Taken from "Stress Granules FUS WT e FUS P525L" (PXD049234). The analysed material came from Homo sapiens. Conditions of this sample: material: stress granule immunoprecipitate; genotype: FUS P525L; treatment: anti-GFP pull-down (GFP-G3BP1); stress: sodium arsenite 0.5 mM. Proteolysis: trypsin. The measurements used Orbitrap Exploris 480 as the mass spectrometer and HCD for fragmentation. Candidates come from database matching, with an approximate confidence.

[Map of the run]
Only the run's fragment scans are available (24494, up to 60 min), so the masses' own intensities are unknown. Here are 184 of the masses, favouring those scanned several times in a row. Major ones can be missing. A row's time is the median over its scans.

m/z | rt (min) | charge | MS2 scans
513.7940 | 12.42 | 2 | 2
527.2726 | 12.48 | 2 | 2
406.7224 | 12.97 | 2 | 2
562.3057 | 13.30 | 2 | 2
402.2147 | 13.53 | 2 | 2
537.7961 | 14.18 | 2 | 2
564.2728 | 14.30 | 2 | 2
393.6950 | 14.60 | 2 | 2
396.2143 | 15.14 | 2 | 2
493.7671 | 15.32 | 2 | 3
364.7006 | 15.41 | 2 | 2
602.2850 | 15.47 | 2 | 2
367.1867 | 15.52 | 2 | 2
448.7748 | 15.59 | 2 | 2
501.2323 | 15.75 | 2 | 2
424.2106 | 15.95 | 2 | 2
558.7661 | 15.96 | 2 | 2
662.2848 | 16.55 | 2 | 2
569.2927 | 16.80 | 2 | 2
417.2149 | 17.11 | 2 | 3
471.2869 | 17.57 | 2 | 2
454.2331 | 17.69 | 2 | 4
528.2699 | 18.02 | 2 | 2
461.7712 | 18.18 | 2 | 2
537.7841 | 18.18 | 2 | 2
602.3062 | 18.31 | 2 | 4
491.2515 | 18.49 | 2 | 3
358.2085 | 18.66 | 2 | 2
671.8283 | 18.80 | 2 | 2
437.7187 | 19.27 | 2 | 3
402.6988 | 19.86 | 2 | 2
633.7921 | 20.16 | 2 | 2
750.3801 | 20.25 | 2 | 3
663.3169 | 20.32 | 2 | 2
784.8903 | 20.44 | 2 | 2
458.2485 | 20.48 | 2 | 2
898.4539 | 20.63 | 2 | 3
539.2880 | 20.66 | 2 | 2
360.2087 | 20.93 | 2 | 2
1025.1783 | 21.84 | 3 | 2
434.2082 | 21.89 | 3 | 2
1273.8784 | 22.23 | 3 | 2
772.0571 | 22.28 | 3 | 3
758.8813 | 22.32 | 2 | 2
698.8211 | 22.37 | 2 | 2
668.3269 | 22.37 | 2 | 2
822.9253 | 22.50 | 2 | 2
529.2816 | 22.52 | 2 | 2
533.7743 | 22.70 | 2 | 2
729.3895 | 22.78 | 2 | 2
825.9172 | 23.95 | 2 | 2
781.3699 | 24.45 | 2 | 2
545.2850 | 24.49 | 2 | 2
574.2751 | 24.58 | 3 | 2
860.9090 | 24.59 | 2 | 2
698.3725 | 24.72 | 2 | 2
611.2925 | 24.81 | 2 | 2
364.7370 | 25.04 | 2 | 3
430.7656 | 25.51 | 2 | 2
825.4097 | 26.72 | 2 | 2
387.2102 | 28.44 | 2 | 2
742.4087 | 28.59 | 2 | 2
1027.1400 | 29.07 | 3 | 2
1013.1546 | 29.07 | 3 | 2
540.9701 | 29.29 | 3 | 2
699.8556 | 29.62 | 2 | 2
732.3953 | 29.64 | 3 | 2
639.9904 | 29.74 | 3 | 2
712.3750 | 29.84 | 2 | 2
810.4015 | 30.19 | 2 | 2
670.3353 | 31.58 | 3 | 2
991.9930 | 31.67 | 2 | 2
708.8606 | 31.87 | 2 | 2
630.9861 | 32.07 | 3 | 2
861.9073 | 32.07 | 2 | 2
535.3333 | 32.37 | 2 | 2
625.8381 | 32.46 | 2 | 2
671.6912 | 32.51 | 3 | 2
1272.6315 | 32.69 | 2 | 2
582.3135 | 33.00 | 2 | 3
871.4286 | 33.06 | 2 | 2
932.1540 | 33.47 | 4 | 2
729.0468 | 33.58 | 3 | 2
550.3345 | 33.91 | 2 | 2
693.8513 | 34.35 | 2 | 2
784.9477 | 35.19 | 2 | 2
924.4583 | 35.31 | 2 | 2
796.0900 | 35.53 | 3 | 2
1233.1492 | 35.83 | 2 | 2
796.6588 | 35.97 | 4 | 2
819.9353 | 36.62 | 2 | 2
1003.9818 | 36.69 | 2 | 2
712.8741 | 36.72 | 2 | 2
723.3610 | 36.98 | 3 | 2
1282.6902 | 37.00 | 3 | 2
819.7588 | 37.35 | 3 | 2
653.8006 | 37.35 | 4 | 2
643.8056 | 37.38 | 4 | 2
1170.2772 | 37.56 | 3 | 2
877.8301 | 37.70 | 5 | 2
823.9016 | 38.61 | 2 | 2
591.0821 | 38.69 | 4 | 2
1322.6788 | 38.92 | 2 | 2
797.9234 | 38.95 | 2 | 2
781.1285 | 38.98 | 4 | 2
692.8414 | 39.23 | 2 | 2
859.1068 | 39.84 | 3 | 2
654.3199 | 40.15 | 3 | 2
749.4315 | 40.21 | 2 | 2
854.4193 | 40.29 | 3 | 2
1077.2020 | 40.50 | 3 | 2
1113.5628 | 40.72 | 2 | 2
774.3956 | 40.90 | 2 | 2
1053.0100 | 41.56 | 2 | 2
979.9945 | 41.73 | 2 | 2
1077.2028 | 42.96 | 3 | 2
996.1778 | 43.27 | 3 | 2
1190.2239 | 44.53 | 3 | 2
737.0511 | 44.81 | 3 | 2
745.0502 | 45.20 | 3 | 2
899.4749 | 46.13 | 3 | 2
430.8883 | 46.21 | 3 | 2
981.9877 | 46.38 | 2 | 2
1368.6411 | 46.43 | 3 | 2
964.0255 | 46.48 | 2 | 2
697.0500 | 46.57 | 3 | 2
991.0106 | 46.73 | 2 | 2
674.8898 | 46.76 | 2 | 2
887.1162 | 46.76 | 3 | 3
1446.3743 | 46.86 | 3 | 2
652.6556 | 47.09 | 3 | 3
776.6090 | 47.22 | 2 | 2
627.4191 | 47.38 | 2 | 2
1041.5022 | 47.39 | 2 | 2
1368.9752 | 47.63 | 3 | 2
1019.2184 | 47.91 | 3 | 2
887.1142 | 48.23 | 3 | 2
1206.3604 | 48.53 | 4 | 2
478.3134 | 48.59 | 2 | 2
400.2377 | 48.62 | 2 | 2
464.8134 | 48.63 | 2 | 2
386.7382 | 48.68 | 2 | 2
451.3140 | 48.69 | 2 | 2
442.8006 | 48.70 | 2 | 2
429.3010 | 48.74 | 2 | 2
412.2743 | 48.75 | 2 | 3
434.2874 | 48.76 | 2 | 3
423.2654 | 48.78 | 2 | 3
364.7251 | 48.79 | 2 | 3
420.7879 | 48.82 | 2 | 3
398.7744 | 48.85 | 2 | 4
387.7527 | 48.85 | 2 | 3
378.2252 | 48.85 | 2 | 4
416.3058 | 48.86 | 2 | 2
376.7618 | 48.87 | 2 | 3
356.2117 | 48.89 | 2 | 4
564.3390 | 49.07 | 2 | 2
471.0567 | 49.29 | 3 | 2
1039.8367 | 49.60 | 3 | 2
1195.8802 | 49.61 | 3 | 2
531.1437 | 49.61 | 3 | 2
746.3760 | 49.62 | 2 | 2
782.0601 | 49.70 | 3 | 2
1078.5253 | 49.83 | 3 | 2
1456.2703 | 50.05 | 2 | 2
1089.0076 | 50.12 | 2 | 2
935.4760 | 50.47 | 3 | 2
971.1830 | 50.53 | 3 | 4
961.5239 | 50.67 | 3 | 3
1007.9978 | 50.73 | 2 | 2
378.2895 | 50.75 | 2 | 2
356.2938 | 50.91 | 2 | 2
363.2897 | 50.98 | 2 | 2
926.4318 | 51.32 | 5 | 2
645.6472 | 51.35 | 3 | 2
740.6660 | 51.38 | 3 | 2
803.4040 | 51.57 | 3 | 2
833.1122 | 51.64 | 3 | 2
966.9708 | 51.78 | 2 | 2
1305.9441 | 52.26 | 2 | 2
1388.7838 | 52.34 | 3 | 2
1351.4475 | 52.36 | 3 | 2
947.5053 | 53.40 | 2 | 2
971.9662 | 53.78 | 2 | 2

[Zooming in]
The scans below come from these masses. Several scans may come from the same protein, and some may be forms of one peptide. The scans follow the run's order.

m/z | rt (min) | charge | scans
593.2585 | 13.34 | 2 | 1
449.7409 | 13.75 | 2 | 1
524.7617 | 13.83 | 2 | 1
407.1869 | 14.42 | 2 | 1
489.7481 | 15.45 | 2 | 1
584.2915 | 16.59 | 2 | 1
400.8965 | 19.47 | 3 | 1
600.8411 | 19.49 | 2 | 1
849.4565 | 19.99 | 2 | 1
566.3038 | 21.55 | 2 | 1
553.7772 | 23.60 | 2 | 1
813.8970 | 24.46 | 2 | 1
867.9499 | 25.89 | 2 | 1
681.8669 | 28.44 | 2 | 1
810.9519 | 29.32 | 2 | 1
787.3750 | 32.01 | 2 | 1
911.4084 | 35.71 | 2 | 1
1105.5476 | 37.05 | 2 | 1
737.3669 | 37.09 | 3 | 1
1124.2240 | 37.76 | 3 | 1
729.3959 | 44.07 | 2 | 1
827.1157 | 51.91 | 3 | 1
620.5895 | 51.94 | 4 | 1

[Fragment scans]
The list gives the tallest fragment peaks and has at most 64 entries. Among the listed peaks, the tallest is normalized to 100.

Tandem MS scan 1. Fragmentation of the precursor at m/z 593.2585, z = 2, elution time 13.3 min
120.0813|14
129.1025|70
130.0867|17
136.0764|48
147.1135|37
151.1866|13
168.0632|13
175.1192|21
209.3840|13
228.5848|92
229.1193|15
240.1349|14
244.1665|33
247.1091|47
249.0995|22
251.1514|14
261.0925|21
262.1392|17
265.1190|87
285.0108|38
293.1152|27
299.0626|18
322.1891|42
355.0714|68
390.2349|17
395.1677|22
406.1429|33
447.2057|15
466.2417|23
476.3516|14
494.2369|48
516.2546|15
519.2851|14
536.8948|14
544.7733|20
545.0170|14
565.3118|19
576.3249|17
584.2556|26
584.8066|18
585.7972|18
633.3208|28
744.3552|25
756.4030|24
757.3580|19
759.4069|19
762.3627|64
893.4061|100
Fragment ions: 893.4061 (y7+), 265.1190 (a2+), 129.1025 (y1-H2O+), 762.3627 (y6+), 136.0764 (immonium Y), 147.1135 (y1+), 406.1429 (b3-H2O+), 633.3208 (y5+), 293.1152 (b2+), 584.2556 (prec-H2O++), 744.3552 (y6-H2O+), 390.2349 (y3+), 130.0867 (y1-NH3+), 262.1392 (y2+), 447.2057 (y7++), 519.2851 (y4+)
Best match: EYMENEKDK
ID confidence: firm, 99%
Lower-ranked matches: none found
Source protein: A-kinase anchor protein 9 (AKAP9, Q99996)

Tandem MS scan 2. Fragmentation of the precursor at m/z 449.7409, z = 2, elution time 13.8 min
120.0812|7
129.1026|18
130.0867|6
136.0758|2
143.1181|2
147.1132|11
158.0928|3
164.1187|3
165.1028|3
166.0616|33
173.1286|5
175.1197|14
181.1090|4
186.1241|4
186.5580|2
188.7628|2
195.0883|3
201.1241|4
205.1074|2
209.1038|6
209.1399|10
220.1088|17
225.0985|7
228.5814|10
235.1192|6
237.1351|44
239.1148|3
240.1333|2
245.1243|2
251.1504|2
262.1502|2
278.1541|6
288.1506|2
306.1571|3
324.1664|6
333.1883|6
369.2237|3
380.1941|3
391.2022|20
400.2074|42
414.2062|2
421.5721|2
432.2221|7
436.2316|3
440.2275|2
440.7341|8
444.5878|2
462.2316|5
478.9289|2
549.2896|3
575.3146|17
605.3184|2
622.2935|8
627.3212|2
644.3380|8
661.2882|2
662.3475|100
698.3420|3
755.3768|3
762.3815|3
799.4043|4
Fragment ions: 662.3475 (y6+), 237.1351 (b2+), 400.2074 (y7++), 391.2022 (y7-H2O++), 575.3146 (y5+), 175.1197 (y1+), 209.1399 (a2+), 440.7341 (prec-H2O++), 644.3380 (y6-H2O+), 225.0985 (int HS), 333.1883 (y3+), 324.1664 (b3+), 462.2316 (y4+), 173.1286 (int SL-CO), 799.4043 (y7+), 201.1241 (int SL), 158.0928 (y1-NH3+), 306.1571 (b3-H2O+), 245.1243 (y2-NH3+), 262.1502 (y2+)
Best match: VHSLEASR
ID confidence: firm, 99%
Lower-ranked matches: none found
Source protein: Nuclear protein MDM1 (MDM1, Q8TC05)

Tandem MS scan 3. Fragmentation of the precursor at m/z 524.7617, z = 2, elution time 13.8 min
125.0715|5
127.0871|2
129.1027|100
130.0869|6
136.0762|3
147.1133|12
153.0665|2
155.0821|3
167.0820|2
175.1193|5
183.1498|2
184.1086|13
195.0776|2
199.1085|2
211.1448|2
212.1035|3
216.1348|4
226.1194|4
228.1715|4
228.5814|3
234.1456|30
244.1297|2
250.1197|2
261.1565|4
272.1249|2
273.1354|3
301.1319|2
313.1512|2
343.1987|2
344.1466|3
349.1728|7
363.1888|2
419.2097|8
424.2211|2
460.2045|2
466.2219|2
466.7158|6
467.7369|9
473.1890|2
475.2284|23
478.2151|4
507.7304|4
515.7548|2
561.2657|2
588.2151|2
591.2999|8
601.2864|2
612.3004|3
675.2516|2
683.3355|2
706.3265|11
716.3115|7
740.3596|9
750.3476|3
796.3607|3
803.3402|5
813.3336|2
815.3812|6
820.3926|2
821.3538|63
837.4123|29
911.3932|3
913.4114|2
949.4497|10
Fragment ions: 129.1027 (y1-H2O+), 821.3538 (y7+), 234.1456 (y2+), 475.2284 (y8++), 147.1133 (y1+), 706.3265 (y6+), 949.4497 (y8+), 591.2999 (y5+), 349.1728 (y3+), 466.7158 (y8-NH3++), 815.3812 (b7+), 130.0869 (y1-NH3+), 803.3402 (y7-H2O+), 228.1715 (b2+), 478.2151 (y4+), 216.1348 (y2-H2O+), 344.1466 (int DDL), 244.1297 (int KD), 460.2045 (y4-H2O+), 466.2219 (y8-H2O++), 343.1987 (b3+), 211.1448 (b2-NH3+), 515.7548 (prec-H2O++), 473.1890 (int DDLE)
Best match: VKDDLEDSK
ID confidence: firm, 99%
Lower-ranked matches: none found
Source protein: A-kinase anchor protein 9 (AKAP9, Q99996)
Another precursor seems to contribute: NPPGASTYNK (2+, m/z 524.76): 212.1035 (b2+), 261.1565 (y2+), 424.2211 (y3+), 612.3004 (y5+), 683.3355 (y6+), 740.3596 (y7+), 837.4123 (y8+)

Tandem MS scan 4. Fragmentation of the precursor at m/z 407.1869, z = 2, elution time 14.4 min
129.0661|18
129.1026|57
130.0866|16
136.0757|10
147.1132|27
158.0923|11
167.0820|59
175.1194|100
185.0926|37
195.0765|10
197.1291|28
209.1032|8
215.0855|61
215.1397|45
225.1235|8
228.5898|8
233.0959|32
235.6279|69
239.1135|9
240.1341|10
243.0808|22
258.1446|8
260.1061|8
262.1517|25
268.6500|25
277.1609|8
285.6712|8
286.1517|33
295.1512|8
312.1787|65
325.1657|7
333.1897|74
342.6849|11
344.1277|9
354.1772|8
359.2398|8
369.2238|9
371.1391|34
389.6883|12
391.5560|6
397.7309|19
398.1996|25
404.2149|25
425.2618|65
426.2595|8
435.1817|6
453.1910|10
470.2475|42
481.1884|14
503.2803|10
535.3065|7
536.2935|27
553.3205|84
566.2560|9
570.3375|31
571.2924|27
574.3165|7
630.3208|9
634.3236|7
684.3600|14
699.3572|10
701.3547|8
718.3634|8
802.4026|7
Fragment ions: 175.1194 (y1+), 333.1897 (y3+), 235.6279 (y4++), 215.0855 (a2+), 470.2475 (y4+), 286.1517 (y5++), 571.2924 (y5+), 262.1517 (y2+), 243.0808 (b2+), 481.1884 (b4+), 158.0923 (y1-NH3+), 453.1910 (a4+), 344.1277 (b3+)
Best match: C(pyrocam)VTHASR
ID confidence: fair, 70%
Lower-ranked matches: another sequence or form (speculative, 30%)
Source protein: Pumilio homolog 2 (PUM2, Q8TB72) (or a close relative), if the peptide is right

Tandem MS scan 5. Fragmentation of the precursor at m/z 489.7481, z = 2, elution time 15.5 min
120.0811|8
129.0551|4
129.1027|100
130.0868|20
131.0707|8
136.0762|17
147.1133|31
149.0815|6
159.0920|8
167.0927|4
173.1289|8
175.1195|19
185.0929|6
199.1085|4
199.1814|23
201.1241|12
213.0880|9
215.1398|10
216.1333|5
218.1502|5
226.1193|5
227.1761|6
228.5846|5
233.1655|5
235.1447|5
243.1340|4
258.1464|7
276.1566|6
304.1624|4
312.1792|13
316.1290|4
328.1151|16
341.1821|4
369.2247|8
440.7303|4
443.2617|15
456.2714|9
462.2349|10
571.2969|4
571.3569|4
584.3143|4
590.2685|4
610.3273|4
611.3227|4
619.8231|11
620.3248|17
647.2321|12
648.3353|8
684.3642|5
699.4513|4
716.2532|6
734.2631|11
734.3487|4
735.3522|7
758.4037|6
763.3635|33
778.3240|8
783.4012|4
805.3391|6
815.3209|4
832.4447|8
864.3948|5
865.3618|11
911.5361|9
Fragment ions: 129.1027 (y1-H2O+), 763.3635 (y6+), 147.1133 (y1+), 130.0868 (y1-NH3+), 462.2349 (y3+), 159.0920 (immonium W), 648.3353 (y5+), 258.1464 (y2-H2O+), 276.1566 (y2+), 216.1333 (b2+), 199.1085 (b2-NH3+)
Best match: SKDSVWEK
ID confidence: firm, 98%
Lower-ranked matches: none found
Source protein: A-kinase anchor protein 9 (AKAP9, Q99996)

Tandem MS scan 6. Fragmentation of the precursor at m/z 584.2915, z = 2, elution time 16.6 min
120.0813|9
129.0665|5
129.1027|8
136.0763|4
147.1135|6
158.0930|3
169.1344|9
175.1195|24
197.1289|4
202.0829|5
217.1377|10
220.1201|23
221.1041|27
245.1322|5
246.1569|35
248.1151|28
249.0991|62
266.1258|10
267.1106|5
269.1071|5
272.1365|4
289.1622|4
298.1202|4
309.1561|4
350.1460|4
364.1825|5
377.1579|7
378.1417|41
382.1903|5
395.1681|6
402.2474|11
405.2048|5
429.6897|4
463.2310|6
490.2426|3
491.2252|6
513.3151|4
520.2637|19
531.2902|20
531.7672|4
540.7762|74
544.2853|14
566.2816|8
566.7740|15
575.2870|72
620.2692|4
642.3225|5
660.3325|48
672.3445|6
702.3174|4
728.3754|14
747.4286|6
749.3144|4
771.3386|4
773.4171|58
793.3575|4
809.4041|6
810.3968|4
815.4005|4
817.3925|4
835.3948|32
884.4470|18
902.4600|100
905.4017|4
Fragment ions: 902.4600 (y7+), 575.2870 (prec-H2O++), 249.0991 (b2-NH3+), 773.4171 (y6+), 660.3325 (y5+), 378.1417 (b3-NH3+), 248.1151 (b2-H2O+), 175.1195 (y1+), 531.2902 (y4+), 520.2637 (y8++), 884.4470 (y7-H2O+), 402.2474 (y3+), 266.1258 (b2+), 377.1579 (b3-H2O+), 491.2252 (b4-NH3+), 395.1681 (b3+), 642.3225 (y5-H2O+), 267.1106 (int HE), 272.1365 (y2-NH3+), 289.1622 (y2+), 749.3144 (b6-NH3+), 620.2692 (b5-NH3+), 158.0930 (y1-NH3+), 490.2426 (b4-H2O+)
Best match: QHEIEELNR
ID confidence: firm, 99%
Lower-ranked matches: none found
Source protein: A-kinase anchor protein 9 (AKAP9, Q99996)

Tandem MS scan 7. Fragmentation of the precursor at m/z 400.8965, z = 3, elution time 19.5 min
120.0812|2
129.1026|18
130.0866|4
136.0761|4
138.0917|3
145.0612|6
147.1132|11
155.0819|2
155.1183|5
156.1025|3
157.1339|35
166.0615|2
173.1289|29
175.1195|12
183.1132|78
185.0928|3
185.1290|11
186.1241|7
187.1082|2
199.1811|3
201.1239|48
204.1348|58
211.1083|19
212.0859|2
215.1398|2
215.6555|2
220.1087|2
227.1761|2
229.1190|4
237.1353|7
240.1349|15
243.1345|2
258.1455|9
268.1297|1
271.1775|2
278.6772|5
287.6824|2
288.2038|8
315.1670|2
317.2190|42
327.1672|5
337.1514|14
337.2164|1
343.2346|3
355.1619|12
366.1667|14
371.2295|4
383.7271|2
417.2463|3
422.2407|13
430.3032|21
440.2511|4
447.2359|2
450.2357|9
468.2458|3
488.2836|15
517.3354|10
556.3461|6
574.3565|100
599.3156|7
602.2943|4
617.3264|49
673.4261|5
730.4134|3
Fragment ions: 129.1026 (y1-H2O+), 147.1132 (y1+), 130.0866 (y1-NH3+), 136.0761 (immonium Y), 730.4134 (y6+), 447.2359 (y3+)
Best match: LKDNLGIHYK
ID confidence: tentative, 45%
Lower-ranked matches: another sequence or form (tentative, 55%)
Source protein: A-kinase anchor protein 9 (AKAP9, Q99996), if the peptide is right

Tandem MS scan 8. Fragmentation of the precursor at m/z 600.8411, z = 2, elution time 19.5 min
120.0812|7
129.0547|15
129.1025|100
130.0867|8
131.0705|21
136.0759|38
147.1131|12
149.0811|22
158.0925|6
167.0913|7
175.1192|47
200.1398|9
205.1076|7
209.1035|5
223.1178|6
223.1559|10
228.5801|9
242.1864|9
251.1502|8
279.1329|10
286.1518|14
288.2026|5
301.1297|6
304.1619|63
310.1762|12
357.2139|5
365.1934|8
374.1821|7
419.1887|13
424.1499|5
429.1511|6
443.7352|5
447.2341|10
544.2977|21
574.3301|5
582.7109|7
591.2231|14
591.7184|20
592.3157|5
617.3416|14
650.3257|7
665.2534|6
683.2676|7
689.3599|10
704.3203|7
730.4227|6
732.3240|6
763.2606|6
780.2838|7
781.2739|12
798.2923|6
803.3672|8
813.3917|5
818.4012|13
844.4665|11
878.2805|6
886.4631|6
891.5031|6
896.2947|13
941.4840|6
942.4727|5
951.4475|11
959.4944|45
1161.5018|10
Fragment ions: 129.1025 (y1-H2O+), 959.4944 (y8+), 136.0759 (immonium Y), 544.2977 (y9++), 617.3416 (y5+), 147.1131 (y1+), 310.1762 (y2+), 844.4665 (y7+), 447.2341 (y3+), 242.1864 (b2+), 130.0867 (y1-NH3+), 891.5031 (b8+), 941.4840 (y8-H2O+), 730.4227 (y6+), 942.4727 (y8-NH3+), 357.2139 (b3+)
Best match: LKDNLGIHYK
ID confidence: firm, 99%
Lower-ranked matches: none found
Source protein: A-kinase anchor protein 9 (AKAP9, Q99996)

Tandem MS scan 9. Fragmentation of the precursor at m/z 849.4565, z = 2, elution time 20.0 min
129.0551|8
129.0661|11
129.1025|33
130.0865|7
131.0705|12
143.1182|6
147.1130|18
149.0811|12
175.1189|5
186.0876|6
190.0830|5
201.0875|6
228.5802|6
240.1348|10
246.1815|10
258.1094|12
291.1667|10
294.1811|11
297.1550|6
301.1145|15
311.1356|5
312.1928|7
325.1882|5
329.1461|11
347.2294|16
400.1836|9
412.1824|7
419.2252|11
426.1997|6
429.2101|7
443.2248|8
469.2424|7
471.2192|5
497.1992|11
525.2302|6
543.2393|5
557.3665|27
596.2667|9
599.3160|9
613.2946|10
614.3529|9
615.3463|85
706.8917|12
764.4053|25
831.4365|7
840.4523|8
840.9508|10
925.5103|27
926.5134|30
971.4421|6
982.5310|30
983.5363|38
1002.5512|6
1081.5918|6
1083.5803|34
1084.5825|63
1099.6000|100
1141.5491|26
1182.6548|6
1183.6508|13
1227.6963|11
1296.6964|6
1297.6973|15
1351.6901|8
Fragment ions: 1099.6000 (y11+), 129.1025 (y1-H2O+), 557.3665 (y5+), 1141.5491 (b12+), 764.4053 (y15++), 147.1130 (y1+), 347.2294 (y3+), 301.1145 (int N(deam)GQ), 706.8917 (y14++), 1227.6963 (y12+), 294.1811 (int PIT-H2O), 840.9508 (prec-NH3++), 246.1815 (y2+), 599.3160 (b6+), 614.3529 (y12++), 1351.6901 (b14+), 840.4523 (prec-H2O++), 443.2248 (a5+), 429.2101 (int N(deam)GQK), 312.1928 (int PIT), 130.0865 (y1-NH3+), 1081.5918 (y11-H2O+), 1002.5512 (y10+), 143.1182 (a2+), 471.2192 (b5+), 543.2393 (int PSGATE)
Best match: GLN(deam)GQKPSGATEPITVK
ID confidence: firm, 99%
Lower-ranked matches: none found
Source protein: ELAV-like protein 4 (ELAVL4, P26378)

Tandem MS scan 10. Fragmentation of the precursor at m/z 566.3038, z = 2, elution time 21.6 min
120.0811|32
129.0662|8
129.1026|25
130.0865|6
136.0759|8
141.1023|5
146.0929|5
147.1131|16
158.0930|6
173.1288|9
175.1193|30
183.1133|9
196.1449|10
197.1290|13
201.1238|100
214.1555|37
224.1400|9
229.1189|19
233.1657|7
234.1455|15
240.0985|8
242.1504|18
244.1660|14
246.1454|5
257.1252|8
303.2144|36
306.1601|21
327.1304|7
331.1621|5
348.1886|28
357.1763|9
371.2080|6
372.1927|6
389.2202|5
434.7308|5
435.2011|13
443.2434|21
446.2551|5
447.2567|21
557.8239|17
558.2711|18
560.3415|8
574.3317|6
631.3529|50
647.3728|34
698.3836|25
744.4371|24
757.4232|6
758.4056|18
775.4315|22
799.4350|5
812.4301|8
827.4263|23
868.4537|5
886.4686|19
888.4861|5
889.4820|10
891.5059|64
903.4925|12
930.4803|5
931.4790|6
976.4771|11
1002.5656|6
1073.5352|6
Fragment ions: 201.1238 (a2+), 647.3728 (y6+), 348.1886 (y3+), 129.1026 (y1-H2O+), 775.4315 (y7+), 443.2434 (y8-H2O++), 447.2567 (y4+), 229.1189 (b2+), 886.4686 (y8-NH3+), 758.4056 (y7-NH3+), 147.1131 (y1+), 234.1455 (y2+), 903.4925 (y8+), 357.1763 (b3+), 560.3415 (y5+), 130.0865 (y1-NH3+), 757.4232 (y7-H2O+), 331.1621 (y3-NH3+)
Best match: DLQQSLVNSK
ID confidence: firm, 99%
Lower-ranked matches: none found
Source protein: A-kinase anchor protein 9 (AKAP9, Q99996)
Another precursor seems to contribute: QIFLGGVDKR (2+, m/z 566.83): 175.1193 (y1+), 242.1504 (b2+), 303.2144 (y2+), 389.2202 (b3+), 574.3317 (y5+), 631.3529 (y6+), 744.4371 (y7+), 891.5059 (y8+)

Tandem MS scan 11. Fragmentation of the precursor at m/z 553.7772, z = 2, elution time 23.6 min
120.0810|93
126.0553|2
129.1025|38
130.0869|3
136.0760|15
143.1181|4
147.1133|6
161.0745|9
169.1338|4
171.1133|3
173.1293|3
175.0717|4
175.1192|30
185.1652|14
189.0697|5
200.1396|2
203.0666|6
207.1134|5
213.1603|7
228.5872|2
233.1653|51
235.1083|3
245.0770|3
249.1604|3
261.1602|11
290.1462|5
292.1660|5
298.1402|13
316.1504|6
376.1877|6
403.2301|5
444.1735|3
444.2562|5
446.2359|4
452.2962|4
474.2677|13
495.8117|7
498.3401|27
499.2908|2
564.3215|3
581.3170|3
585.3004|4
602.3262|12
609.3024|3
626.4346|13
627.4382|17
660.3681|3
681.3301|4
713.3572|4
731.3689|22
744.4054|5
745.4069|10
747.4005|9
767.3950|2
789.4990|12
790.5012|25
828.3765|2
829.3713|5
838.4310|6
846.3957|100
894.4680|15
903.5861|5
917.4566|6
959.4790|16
Fragment ions: 846.3957 (y7+), 120.0810 (immonium F), 233.1653 (a2+), 175.1192 (y1+), 731.3689 (y6+), 959.4790 (y8+), 474.2677 (y4+), 602.3262 (y5+), 261.1602 (b2+), 376.1877 (b3+), 290.1462 (y2+), 829.3713 (y7-NH3+), 403.2301 (y3+), 713.3572 (y6-H2O+), 585.3004 (y5-NH3+), 245.0770 (int DE), 444.1735 (int DEQA)
Best match: FLDEQAIDR
ID confidence: firm, 99%
Lower-ranked matches: none found
Source protein: A-kinase anchor protein 9 (AKAP9, Q99996)
Another precursor seems to contribute: DSLYKPILR (2+, m/z 552.82): 203.0666 (b2+), 316.1504 (b3+), 498.3401 (y4+), 626.4346 (y5+), 789.4990 (y6+)

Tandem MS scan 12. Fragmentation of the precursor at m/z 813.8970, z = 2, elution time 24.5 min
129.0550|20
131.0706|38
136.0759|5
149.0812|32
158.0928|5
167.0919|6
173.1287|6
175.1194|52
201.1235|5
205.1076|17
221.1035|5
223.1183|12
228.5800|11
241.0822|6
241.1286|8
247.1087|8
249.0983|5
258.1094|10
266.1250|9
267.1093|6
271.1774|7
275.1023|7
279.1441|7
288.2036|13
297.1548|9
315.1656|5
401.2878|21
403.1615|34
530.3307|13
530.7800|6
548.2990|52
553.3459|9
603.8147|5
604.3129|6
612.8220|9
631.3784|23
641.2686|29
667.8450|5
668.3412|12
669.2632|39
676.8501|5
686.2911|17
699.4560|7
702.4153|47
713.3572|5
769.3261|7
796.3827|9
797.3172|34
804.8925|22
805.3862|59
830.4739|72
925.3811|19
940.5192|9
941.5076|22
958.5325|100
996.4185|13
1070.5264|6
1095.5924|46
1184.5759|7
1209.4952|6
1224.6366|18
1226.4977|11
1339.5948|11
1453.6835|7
Fragment ions: 958.5325 (y8+), 830.4739 (y7+), 805.3862 (prec-NH3++), 175.1194 (y1+), 548.2990 (y9++), 702.4153 (y6+), 1095.5924 (y9+), 669.2632 (b5+), 403.1615 (b3+), 797.3172 (b6+), 641.2686 (a5+), 631.3784 (y5+), 804.8925 (prec-H2O++), 941.5076 (y8-NH3+), 401.2878 (y3+), 925.3811 (b7+), 1224.6366 (y10+), 996.4185 (b8+), 530.3307 (y4+), 288.2036 (y2+), 668.3412 (y11-NH3++), 1339.5948 (b11+), 1226.4977 (b10+), 258.1094 (int QE), 940.5192 (y8-H2O+), 612.8220 (y10++), 266.1250 (int HQ), 247.1087 (a2+), 271.1774 (y2-NH3+), 275.1023 (b2+), 769.3261 (a6+), 267.1093 (int EH), 604.3129 (y10-NH3++), 136.0759 (immonium Y), 676.8501 (y11++), 667.8450 (y11-H2O++), 603.8147 (y10-H2O++), 249.0983 (int EH-H2O), 158.0928 (y1-NH3+)
Best match: (pyro)-QYQEHQQATELLR
ID confidence: firm, 99%
Lower-ranked matches: none found
Source protein: A-kinase anchor protein 9 (AKAP9, Q99996)

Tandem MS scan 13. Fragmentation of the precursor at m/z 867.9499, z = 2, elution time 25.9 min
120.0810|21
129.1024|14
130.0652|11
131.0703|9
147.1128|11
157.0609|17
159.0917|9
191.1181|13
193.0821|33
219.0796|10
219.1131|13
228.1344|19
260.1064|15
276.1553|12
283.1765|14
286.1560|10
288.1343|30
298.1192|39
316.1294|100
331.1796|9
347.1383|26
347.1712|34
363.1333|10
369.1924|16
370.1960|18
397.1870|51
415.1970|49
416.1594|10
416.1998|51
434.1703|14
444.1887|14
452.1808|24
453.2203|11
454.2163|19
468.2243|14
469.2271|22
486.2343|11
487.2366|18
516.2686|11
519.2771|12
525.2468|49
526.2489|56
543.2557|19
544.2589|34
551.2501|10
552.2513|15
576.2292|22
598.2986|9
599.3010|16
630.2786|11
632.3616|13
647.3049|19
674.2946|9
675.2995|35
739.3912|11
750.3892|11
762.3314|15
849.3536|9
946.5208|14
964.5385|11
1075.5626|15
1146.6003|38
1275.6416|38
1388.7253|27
Fragment ions: 1275.6416 (y11+), 1146.6003 (y10+), 347.1712 (b3+), 1388.7253 (y12+), 120.0810 (immonium F), 1075.5626 (y9+), 946.5208 (y8+), 129.1024 (y1-H2O+), 191.1181 (a2+), 219.1131 (b2+), 632.3616 (y5+), 276.1553 (y2+), 519.2771 (y4+), 750.3892 (y13-NH3++), 147.1128 (y1+)
Best match: FAQLEAENSILKDEK
ID confidence: firm, 99%
Lower-ranked matches: none found
Source protein: A-kinase anchor protein 9 (AKAP9, Q99996)

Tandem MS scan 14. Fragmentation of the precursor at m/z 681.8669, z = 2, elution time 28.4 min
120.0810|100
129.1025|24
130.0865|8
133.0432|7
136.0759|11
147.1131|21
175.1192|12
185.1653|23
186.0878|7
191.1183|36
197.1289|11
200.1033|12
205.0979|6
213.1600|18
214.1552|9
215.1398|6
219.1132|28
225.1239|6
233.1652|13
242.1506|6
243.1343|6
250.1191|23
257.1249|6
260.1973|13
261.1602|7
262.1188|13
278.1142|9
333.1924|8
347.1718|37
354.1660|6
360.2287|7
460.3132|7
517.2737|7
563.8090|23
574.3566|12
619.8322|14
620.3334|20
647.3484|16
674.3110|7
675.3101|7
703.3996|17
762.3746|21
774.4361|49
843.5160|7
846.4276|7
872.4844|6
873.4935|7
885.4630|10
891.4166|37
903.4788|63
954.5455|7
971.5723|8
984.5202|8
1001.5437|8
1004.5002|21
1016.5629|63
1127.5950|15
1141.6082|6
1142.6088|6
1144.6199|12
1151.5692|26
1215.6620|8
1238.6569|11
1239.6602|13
Relative to scan 13, this peptide measures about 372.17 Da lighter. Recurring here: that scan's b2+, b3+ and y1+. Moved by the same mass: scan 13's y5+ to 260.1973 (y2+ here), y8+ to 574.3566 (y5+ here), y9+ to 703.3996 (y6+ here), y10+ to 774.4361 (y7+ here), y11+ to 903.4788 (y8+ here).
Fragment ions: 120.0810 (immonium F), 903.4788 (y8+), 1016.5629 (y9+), 774.4361 (y7+), 347.1718 (b3+), 191.1183 (a2+), 219.1132 (b2+), 129.1025 (y1-H2O+), 563.8090 (y10-H2O++), 147.1131 (y1+), 703.3996 (y6+), 1127.5950 (y10-NH3+), 260.1973 (y2+), 574.3566 (y5+), 200.1033 (int AQ), 1144.6199 (y10+), 885.4630 (y8-H2O+), 214.1552 (int QL-CO), 1215.6620 (y11+), 130.0865 (y1-NH3+), 460.3132 (y4+), 215.1398 (int LE-CO), 243.1343 (int LE), 242.1506 (int QL), 225.1239 (int LE-H2O)
Best match: FAQLEAENSILK
ID confidence: firm, 99%
Lower-ranked matches: none found
Source protein: A-kinase anchor protein 9 (AKAP9, Q99996)

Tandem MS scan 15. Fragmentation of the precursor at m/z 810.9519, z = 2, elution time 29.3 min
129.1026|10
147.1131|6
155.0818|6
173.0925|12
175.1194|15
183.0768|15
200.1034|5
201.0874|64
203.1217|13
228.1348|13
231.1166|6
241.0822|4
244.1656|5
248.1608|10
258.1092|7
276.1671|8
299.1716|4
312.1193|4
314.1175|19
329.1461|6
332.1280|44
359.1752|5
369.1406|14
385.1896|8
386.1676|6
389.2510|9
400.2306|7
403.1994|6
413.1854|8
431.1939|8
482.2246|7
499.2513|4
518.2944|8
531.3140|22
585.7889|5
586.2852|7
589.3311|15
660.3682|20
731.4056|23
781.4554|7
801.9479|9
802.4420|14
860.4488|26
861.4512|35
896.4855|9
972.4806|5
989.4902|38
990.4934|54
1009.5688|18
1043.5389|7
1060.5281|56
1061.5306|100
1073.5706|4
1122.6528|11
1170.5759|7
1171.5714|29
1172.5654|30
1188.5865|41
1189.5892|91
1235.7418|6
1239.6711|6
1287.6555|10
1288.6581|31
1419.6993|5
Fragment ions: 531.3140 (y5+), 1009.5688 (y9+), 802.4420 (prec-NH3++), 369.1406 (b3-NH3+), 1122.6528 (y10+), 129.1026 (y1-H2O+), 248.1608 (y2+), 801.9479 (prec-H2O++), 896.4855 (y8+), 482.2246 (b4-NH3+), 781.4554 (y7+), 258.1092 (b2+), 147.1131 (y1+), 1235.7418 (y11+), 386.1676 (b3+), 241.0822 (b2-NH3+), 499.2513 (b4+), 1073.5706 (b9-NH3+)
Best match: QEQLILDHLPSVTK
ID confidence: good, 90%
Lower-ranked matches: none found
Source protein: A-kinase anchor protein 9 (AKAP9, Q99996)
Another precursor seems to contribute: EAMVQAEEAAAEITR (2+, m/z 809.89): 175.1194 (y1+), 201.0874 (b2+), 276.1671 (y2+), 332.1280 (b3+), 389.2510 (y3+), 431.1939 (b4+), 518.2944 (y4+), 589.3311 (y5+), 660.3682 (y6+), 731.4056 (y7+), 860.4488 (y8+), 989.4902 (y9+), 1060.5281 (y10+), 1188.5865 (y11+), 1287.6555 (y12+)

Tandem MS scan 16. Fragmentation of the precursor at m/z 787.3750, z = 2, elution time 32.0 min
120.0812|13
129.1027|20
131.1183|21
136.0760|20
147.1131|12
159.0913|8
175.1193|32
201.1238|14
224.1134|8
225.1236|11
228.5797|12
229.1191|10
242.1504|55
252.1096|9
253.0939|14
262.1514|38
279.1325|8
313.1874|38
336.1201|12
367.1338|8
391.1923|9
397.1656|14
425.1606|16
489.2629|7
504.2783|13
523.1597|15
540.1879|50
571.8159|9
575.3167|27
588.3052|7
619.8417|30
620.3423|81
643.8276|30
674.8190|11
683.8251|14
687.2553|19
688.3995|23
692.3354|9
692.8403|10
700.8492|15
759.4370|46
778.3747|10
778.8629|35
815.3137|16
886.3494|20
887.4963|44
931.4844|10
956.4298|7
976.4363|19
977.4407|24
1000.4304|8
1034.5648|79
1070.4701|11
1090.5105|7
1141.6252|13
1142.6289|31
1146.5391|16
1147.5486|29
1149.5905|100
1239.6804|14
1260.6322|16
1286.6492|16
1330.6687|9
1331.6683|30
Fragment ions: 1149.5905 (y10+), 1034.5648 (y9+), 540.1879 (b4+), 759.4370 (y7+), 887.4963 (y8+), 262.1514 (y2+), 778.8629 (prec-NH3++), 175.1193 (y1+), 643.8276 (y11++), 575.3167 (y5+), 688.3995 (y6+), 886.3494 (b7+), 687.2553 (b5+), 425.1606 (b3+), 815.3137 (b6+), 1286.6492 (y11+), 523.1597 (b4-NH3+), 700.8492 (y12++), 397.1656 (a3+), 253.0939 (int HD), 120.0812 (immonium F), 504.2783 (y4+), 1070.4701 (b9+), 778.3747 (prec-H2O++), 692.8403 (y12-NH3++ 13C), 252.1096 (int NH), 391.1923 (y3+), 692.3354 (y12-NH3++), 367.1338 (int NHD), 224.1134 (int NH-CO)
Best match: (ac)-MNHDFQALALESR
ID confidence: firm, 99%
Lower-ranked matches: none found
Source protein: Pumilio homolog 2 (PUM2, Q8TB72)
Another precursor seems to contribute: IQALGLGEDWNVEK (2+, m/z 786.41): 147.1131 (y1+), 242.1504 (b2+), 313.1874 (b3+), 976.4363 (y8+), 1146.5391 (y10+), 1330.6687 (y12+)

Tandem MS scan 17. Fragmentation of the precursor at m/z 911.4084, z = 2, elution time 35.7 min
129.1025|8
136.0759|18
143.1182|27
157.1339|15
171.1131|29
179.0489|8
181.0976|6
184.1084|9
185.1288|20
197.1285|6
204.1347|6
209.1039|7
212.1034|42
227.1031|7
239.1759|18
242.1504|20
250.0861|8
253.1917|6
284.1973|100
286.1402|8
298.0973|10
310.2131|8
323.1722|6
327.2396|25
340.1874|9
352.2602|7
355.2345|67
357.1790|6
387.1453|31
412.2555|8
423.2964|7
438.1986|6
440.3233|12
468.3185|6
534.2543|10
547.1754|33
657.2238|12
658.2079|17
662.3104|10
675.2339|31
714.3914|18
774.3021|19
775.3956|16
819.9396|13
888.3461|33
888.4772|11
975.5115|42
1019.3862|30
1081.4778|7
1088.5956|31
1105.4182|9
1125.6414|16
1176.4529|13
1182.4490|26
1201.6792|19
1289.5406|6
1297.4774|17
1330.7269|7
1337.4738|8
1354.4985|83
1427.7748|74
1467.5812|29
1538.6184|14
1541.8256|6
Fragment ions: 284.1973 (b3+), 1354.4985 (y11+), 355.2345 (b4+), 547.1754 (y4+), 888.3461 (y7+), 675.2339 (y5+), 387.1453 (y3+), 1019.3862 (y8+), 171.1131 (b2+), 1467.5812 (y12+), 143.1182 (a2+), 1182.4490 (y9+), 327.2396 (a4+), 242.1504 (int ALG), 185.1288 (int LA), 774.3021 (y6+), 136.0759 (immonium Y), 1297.4774 (y10+), 658.2079 (y5-NH3+), 157.1339 (int LA-CO), 1538.6184 (y13+), 440.3233 (a5+), 298.0973 (int C(cam)H), 1337.4738 (y11-NH3+), 179.0489 (y1+), 286.1402 (int LGD), 250.0861 (y2+), 209.1039 (int HA), 468.3185 (b5+), 357.1790 (int ALGD)
Best match: GLLALGDYMNVQC(cam)HAC(cam)
ID confidence: firm, 99%
Lower-ranked matches: none found
Source protein: Eukaryotic initiation factor 4A-III (EIF4A3, P38919)

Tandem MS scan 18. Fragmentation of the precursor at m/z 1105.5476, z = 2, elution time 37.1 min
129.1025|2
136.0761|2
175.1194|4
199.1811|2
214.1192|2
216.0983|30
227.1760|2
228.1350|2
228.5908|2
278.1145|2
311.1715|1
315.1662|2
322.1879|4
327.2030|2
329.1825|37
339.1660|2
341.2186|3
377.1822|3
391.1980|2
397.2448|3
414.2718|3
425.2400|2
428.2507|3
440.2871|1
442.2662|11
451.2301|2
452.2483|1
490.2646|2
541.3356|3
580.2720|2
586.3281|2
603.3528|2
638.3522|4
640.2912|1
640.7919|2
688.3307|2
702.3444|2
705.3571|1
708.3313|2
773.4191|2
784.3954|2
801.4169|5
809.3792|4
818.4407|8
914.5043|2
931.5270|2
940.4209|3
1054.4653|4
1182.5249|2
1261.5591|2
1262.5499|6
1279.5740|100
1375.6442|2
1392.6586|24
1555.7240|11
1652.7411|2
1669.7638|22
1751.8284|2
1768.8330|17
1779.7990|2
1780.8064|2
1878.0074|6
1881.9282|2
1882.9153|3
Fragment ions: 1279.5740 (y10+), 329.1825 (b3+), 216.0983 (b2+), 1392.6586 (y11+), 1669.7638 (y13+), 1768.8330 (y14+), 442.2662 (b4+), 1555.7240 (y12+), 818.4407 (b7+), 1262.5499 (y10-NH3+), 801.4169 (b7-NH3+), 809.3792 (y6+), 322.1879 (y2+), 638.3522 (b6-NH3+), 1054.4653 (y8+), 175.1194 (y1+), 414.2718 (a4+), 377.1822 (int VNY), 541.3356 (b5+), 341.2186 (int NLI), 940.4209 (y7+), 214.1192 (int VN), 914.5043 (b8-NH3+), 1652.7411 (y13-NH3+), 451.2301 (y3+), 391.1980 (int NYL), 227.1760 (int LI), 327.2030 (int IVN), 1881.9282 (y15+), 490.2646 (int IVNY), 931.5270 (b8+), 708.3313 (y5+), 1261.5591 (y10-H2O+), 580.2720 (y4+), 640.7919 (y10++ 13C), 228.1350 (int NL), 278.1145 (int NY), 1182.5249 (y9+), 425.2400 (b4-NH3+), 136.0761 (immonium Y), 199.1811 (int LI-CO), 1375.6442 (y11-NH3+), 440.2871 (int NLIV), 311.1715 (b3-H2O+), 640.2912 (y10++)
Best match: TNLIVNYLPQNMTQEEFR
ID confidence: firm, 99%
Lower-ranked matches: none found
Source protein: ELAV-like protein 4 (ELAVL4, P26378)

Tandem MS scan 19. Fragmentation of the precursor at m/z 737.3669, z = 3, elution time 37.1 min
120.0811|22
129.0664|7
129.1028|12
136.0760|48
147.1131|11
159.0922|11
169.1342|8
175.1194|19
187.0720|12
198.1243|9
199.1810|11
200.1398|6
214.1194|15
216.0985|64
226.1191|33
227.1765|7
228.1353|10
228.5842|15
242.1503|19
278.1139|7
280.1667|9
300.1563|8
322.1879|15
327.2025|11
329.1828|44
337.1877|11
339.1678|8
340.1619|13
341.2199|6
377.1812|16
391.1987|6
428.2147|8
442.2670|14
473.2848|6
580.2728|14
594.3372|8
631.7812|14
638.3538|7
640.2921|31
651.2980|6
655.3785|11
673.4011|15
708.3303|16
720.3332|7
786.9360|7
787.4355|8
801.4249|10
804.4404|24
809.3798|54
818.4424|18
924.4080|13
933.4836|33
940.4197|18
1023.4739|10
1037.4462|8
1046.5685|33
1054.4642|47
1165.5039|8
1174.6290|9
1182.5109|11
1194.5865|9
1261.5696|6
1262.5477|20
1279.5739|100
The same neutral mass as scan 18, in a different charge state and at about the same time. The peaks in common include that scan's y2+, y4+, y5+, y6+, y7+, y8+, y10+ and y10++.
Fragment ions: 1279.5739 (y10+), 216.0985 (b2+), 809.3798 (y6+), 136.0760 (immonium Y), 1054.4642 (y8+), 329.1828 (b3+), 226.1191 (y3++), 640.2921 (y10++), 120.0811 (immonium F), 1262.5477 (y10-NH3+), 175.1194 (y1+), 818.4424 (b7+), 940.4197 (y7+), 708.3303 (y5+), 377.1812 (int VNY), 214.1194 (int VN), 322.1879 (y2+), 631.7812 (y10-NH3++), 442.2670 (b4+), 580.2728 (y4+), 340.1619 (int PQN), 199.1810 (int LI-CO), 327.2025 (int IVN), 655.3785 (b6+), 228.1353 (int NL), 1165.5039 (y9-NH3+), 1037.4462 (y8-NH3+), 638.3538 (b6-NH3+), 227.1765 (int LI), 278.1139 (int NY), 341.2199 (int NLI), 391.1987 (int NYL), 200.1398 (int NL-CO), 1261.5696 (y10-H2O+)
Best match: TNLIVNYLPQNMTQEEFR
ID confidence: firm, 99%
Lower-ranked matches: none found
Source protein: ELAV-like protein 4 (ELAVL4, P26378)

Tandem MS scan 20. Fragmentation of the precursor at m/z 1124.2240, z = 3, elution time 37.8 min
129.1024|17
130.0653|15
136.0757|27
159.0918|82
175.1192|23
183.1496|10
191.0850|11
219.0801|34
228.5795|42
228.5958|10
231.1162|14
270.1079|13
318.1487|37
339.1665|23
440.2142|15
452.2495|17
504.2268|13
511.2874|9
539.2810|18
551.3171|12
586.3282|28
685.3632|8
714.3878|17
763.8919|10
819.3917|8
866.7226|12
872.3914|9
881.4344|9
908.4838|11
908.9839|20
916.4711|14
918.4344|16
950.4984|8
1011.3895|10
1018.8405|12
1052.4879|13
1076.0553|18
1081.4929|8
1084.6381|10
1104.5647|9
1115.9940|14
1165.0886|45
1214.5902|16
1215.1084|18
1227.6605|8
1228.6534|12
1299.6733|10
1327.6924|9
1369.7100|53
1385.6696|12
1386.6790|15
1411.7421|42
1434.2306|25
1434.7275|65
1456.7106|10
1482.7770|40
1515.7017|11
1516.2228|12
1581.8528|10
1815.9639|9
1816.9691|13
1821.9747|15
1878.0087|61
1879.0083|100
Fragment ions: 159.0918 (immonium W), 1434.7275 (y28++ 13C), 1165.0886 (y22++), 1411.7421 (y13+), 1482.7770 (y14+), 318.1487 (b3+), 219.0801 (b2+), 1434.2306 (y28++), 175.1192 (y1+), 908.9839 (y17++ 13C), 539.2810 (int PGDGLV), 440.2142 (int PGDGL), 916.4711 (y8+), 270.1079 (int PGD), 1816.9691 (y17+ 13C), 504.2268 (b4+), 1228.6534 (y11+ 13C), 908.4838 (y17++), 191.0850 (a2+), 1581.8528 (y15+), 1299.6733 (y25++), 1815.9639 (y17+), 1227.6605 (y11+)
Best match: SMVWPGDGLVPDTAEPHVAPSPTLPSTEDVIR
ID confidence: good, 90%
Lower-ranked matches: none found
Source protein: ARF GTPase-activating protein GIT2 (GIT2, Q14161)

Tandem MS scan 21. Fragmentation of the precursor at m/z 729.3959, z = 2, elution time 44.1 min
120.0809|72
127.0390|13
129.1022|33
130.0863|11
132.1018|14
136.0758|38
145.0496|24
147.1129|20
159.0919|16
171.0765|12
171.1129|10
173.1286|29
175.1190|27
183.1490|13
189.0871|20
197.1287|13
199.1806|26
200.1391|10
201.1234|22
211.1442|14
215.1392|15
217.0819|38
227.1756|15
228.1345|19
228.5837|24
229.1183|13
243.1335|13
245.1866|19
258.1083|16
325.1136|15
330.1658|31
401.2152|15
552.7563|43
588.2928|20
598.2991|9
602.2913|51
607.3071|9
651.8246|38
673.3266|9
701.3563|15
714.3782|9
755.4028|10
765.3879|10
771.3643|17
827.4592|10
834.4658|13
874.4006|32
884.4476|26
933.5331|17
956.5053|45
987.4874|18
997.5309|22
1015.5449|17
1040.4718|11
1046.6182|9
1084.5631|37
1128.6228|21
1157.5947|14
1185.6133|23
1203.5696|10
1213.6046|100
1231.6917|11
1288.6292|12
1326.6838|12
Fragment ions: 1213.6046 (b10+), 956.5053 (b8+), 217.0819 (b2+), 1084.5631 (b9+), 330.1658 (b3+), 1185.6133 (a10+), 997.5309 (y8-H2O+), 1128.6228 (y9+), 189.0871 (a2+), 245.1866 (y2+), 1015.5449 (y8+), 227.1756 (y2-H2O+), 132.1018 (y1+), 1326.6838 (b11+), 827.4592 (b7+), 598.2991 (b10-H2O++), 714.3782 (b6+), 607.3071 (b10++)
Best match: TDIIDRLEQELL
ID confidence: firm, 99%
Lower-ranked matches: none found
Source protein: A-kinase anchor protein 9 (AKAP9, Q99996)

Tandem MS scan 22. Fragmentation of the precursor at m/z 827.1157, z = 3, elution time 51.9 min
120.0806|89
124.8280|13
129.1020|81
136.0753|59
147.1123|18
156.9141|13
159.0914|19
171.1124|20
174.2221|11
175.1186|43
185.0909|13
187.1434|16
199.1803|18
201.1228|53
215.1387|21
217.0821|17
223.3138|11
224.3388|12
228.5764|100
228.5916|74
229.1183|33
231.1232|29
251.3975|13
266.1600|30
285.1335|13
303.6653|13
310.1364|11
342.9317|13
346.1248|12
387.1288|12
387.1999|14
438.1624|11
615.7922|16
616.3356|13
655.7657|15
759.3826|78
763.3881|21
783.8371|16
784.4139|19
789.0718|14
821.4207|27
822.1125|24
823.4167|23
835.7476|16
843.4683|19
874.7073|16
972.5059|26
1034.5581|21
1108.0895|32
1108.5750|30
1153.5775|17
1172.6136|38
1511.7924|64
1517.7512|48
Fragment ions: 120.0806 (immonium F), 1511.7924 (y13+), 175.1186 (y1+), 1172.6136 (y10+), 266.1600 (b2+), 821.4207 (prec-NH3+++), 972.5059 (y8+), 823.4167 (b8-NH3+), 784.4139 (y21+++), 843.4683 (y7+), 616.3356 (y5+)
Best match: KHFGAVEAKPELSLEVQLQAER
ID confidence: good, 90%
Lower-ranked matches: none found
Source protein: A-kinase anchor protein 9 (AKAP9, Q99996)

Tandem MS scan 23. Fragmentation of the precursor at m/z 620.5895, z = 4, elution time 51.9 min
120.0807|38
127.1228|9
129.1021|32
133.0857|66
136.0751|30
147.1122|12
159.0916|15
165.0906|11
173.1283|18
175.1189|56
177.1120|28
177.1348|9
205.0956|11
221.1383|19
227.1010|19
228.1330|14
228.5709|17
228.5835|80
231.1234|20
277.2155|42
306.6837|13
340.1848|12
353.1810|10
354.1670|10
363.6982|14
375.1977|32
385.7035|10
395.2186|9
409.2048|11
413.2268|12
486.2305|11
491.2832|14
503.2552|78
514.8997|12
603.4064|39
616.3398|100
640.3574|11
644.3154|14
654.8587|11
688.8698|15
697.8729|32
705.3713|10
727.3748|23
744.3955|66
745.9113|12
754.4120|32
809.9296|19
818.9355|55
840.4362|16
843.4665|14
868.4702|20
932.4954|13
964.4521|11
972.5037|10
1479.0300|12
Same neutral mass as scan 22, in a different charge state and at about the same time. The peaks in common include scan 22's y1+, y5+, y7+ and y8+.
Fragment ions: 616.3398 (y5+), 503.2552 (y4+), 744.3955 (y6+), 175.1189 (y1+), 818.9355 (b15++), 120.0807 (immonium F), 754.4120 (b14++), 697.8729 (b13++), 375.1977 (y3+), 727.3748 (y6-NH3+), 868.4702 (b16++), 809.9296 (b15-H2O++), 227.1010 (int PE), 840.4362 (b8+), 688.8698 (b13-H2O++), 843.4665 (y7+), 363.6982 (y6-H2O++), 228.1330 (int VQ), 932.4954 (b17++), 340.1848 (int PEL), 413.2268 (b3+), 745.9113 (b14-NH3++), 486.2305 (y4-NH3+), 205.0956 (int FG), 640.3574 (b6+), 972.5037 (y8+), 395.2186 (b3-H2O+)
Best match: KHFGAVEAKPELSLEVQLQAER
ID confidence: firm, 99%
Lower-ranked matches: none found
Source protein: A-kinase anchor protein 9 (AKAP9, Q99996)

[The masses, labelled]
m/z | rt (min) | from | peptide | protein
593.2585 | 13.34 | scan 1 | EYMENEKDK | AKAP9
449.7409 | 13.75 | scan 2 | VHSLEASR | MDM1
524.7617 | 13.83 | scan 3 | VKDDLEDSK | AKAP9
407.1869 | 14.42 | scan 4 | C(pyrocam)VTHASR (uncertain) | PUM2 (or a close relative), if the peptide is right
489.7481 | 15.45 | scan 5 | SKDSVWEK | AKAP9
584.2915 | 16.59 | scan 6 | QHEIEELNR | AKAP9
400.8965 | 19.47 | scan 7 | LKDNLGIHYK (only a guess) | AKAP9, if the peptide is right
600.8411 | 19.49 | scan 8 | LKDNLGIHYK | AKAP9
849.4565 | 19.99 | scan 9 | GLN(deam)GQKPSGATEPITVK | ELAVL4
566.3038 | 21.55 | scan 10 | DLQQSLVNSK | AKAP9
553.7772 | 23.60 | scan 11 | FLDEQAIDR | AKAP9
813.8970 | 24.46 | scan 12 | (pyro)-QYQEHQQATELLR | AKAP9
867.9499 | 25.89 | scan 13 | FAQLEAENSILKDEK | AKAP9
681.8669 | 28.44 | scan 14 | FAQLEAENSILK | AKAP9
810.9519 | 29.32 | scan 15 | QEQLILDHLPSVTK | AKAP9
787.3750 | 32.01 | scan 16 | (ac)-MNHDFQALALESR | PUM2
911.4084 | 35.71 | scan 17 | GLLALGDYMNVQC(cam)HAC(cam) | EIF4A3
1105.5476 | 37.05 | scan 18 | TNLIVNYLPQNMTQEEFR | ELAVL4
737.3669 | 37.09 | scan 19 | TNLIVNYLPQNMTQEEFR | ELAVL4
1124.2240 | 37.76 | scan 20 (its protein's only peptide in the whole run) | SMVWPGDGLVPDTAEPHVAPSPTLPSTEDVIR | GIT2 (rests on one peptide)
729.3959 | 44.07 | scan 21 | TDIIDRLEQELL | AKAP9
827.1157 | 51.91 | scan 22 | KHFGAVEAKPELSLEVQLQAER | AKAP9
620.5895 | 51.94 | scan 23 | KHFGAVEAKPELSLEVQLQAER | AKAP9

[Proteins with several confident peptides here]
- Scans 1, 3, 5, 6, 8, 10, 11, 12, 13, 14, 15, 21, 22 and 23: 13 peptides of A-kinase anchor protein 9 (AKAP9, Q99996). These scans cover residues 168-176, 655-664, 704-713, 770-784, 813-820, 874-882, 1067-1080, 1133-1141, 1597-1609, 1942-1953, 2068-2076 and 2174-2195 of its 3907 residues. Scan 7 may belong here too.
- Scans 9, 18 and 19: 2 peptides of ELAV-like protein 4 (ELAVL4, P26378). These scans cover residues 51-68 and 197-213 of its 385 residues.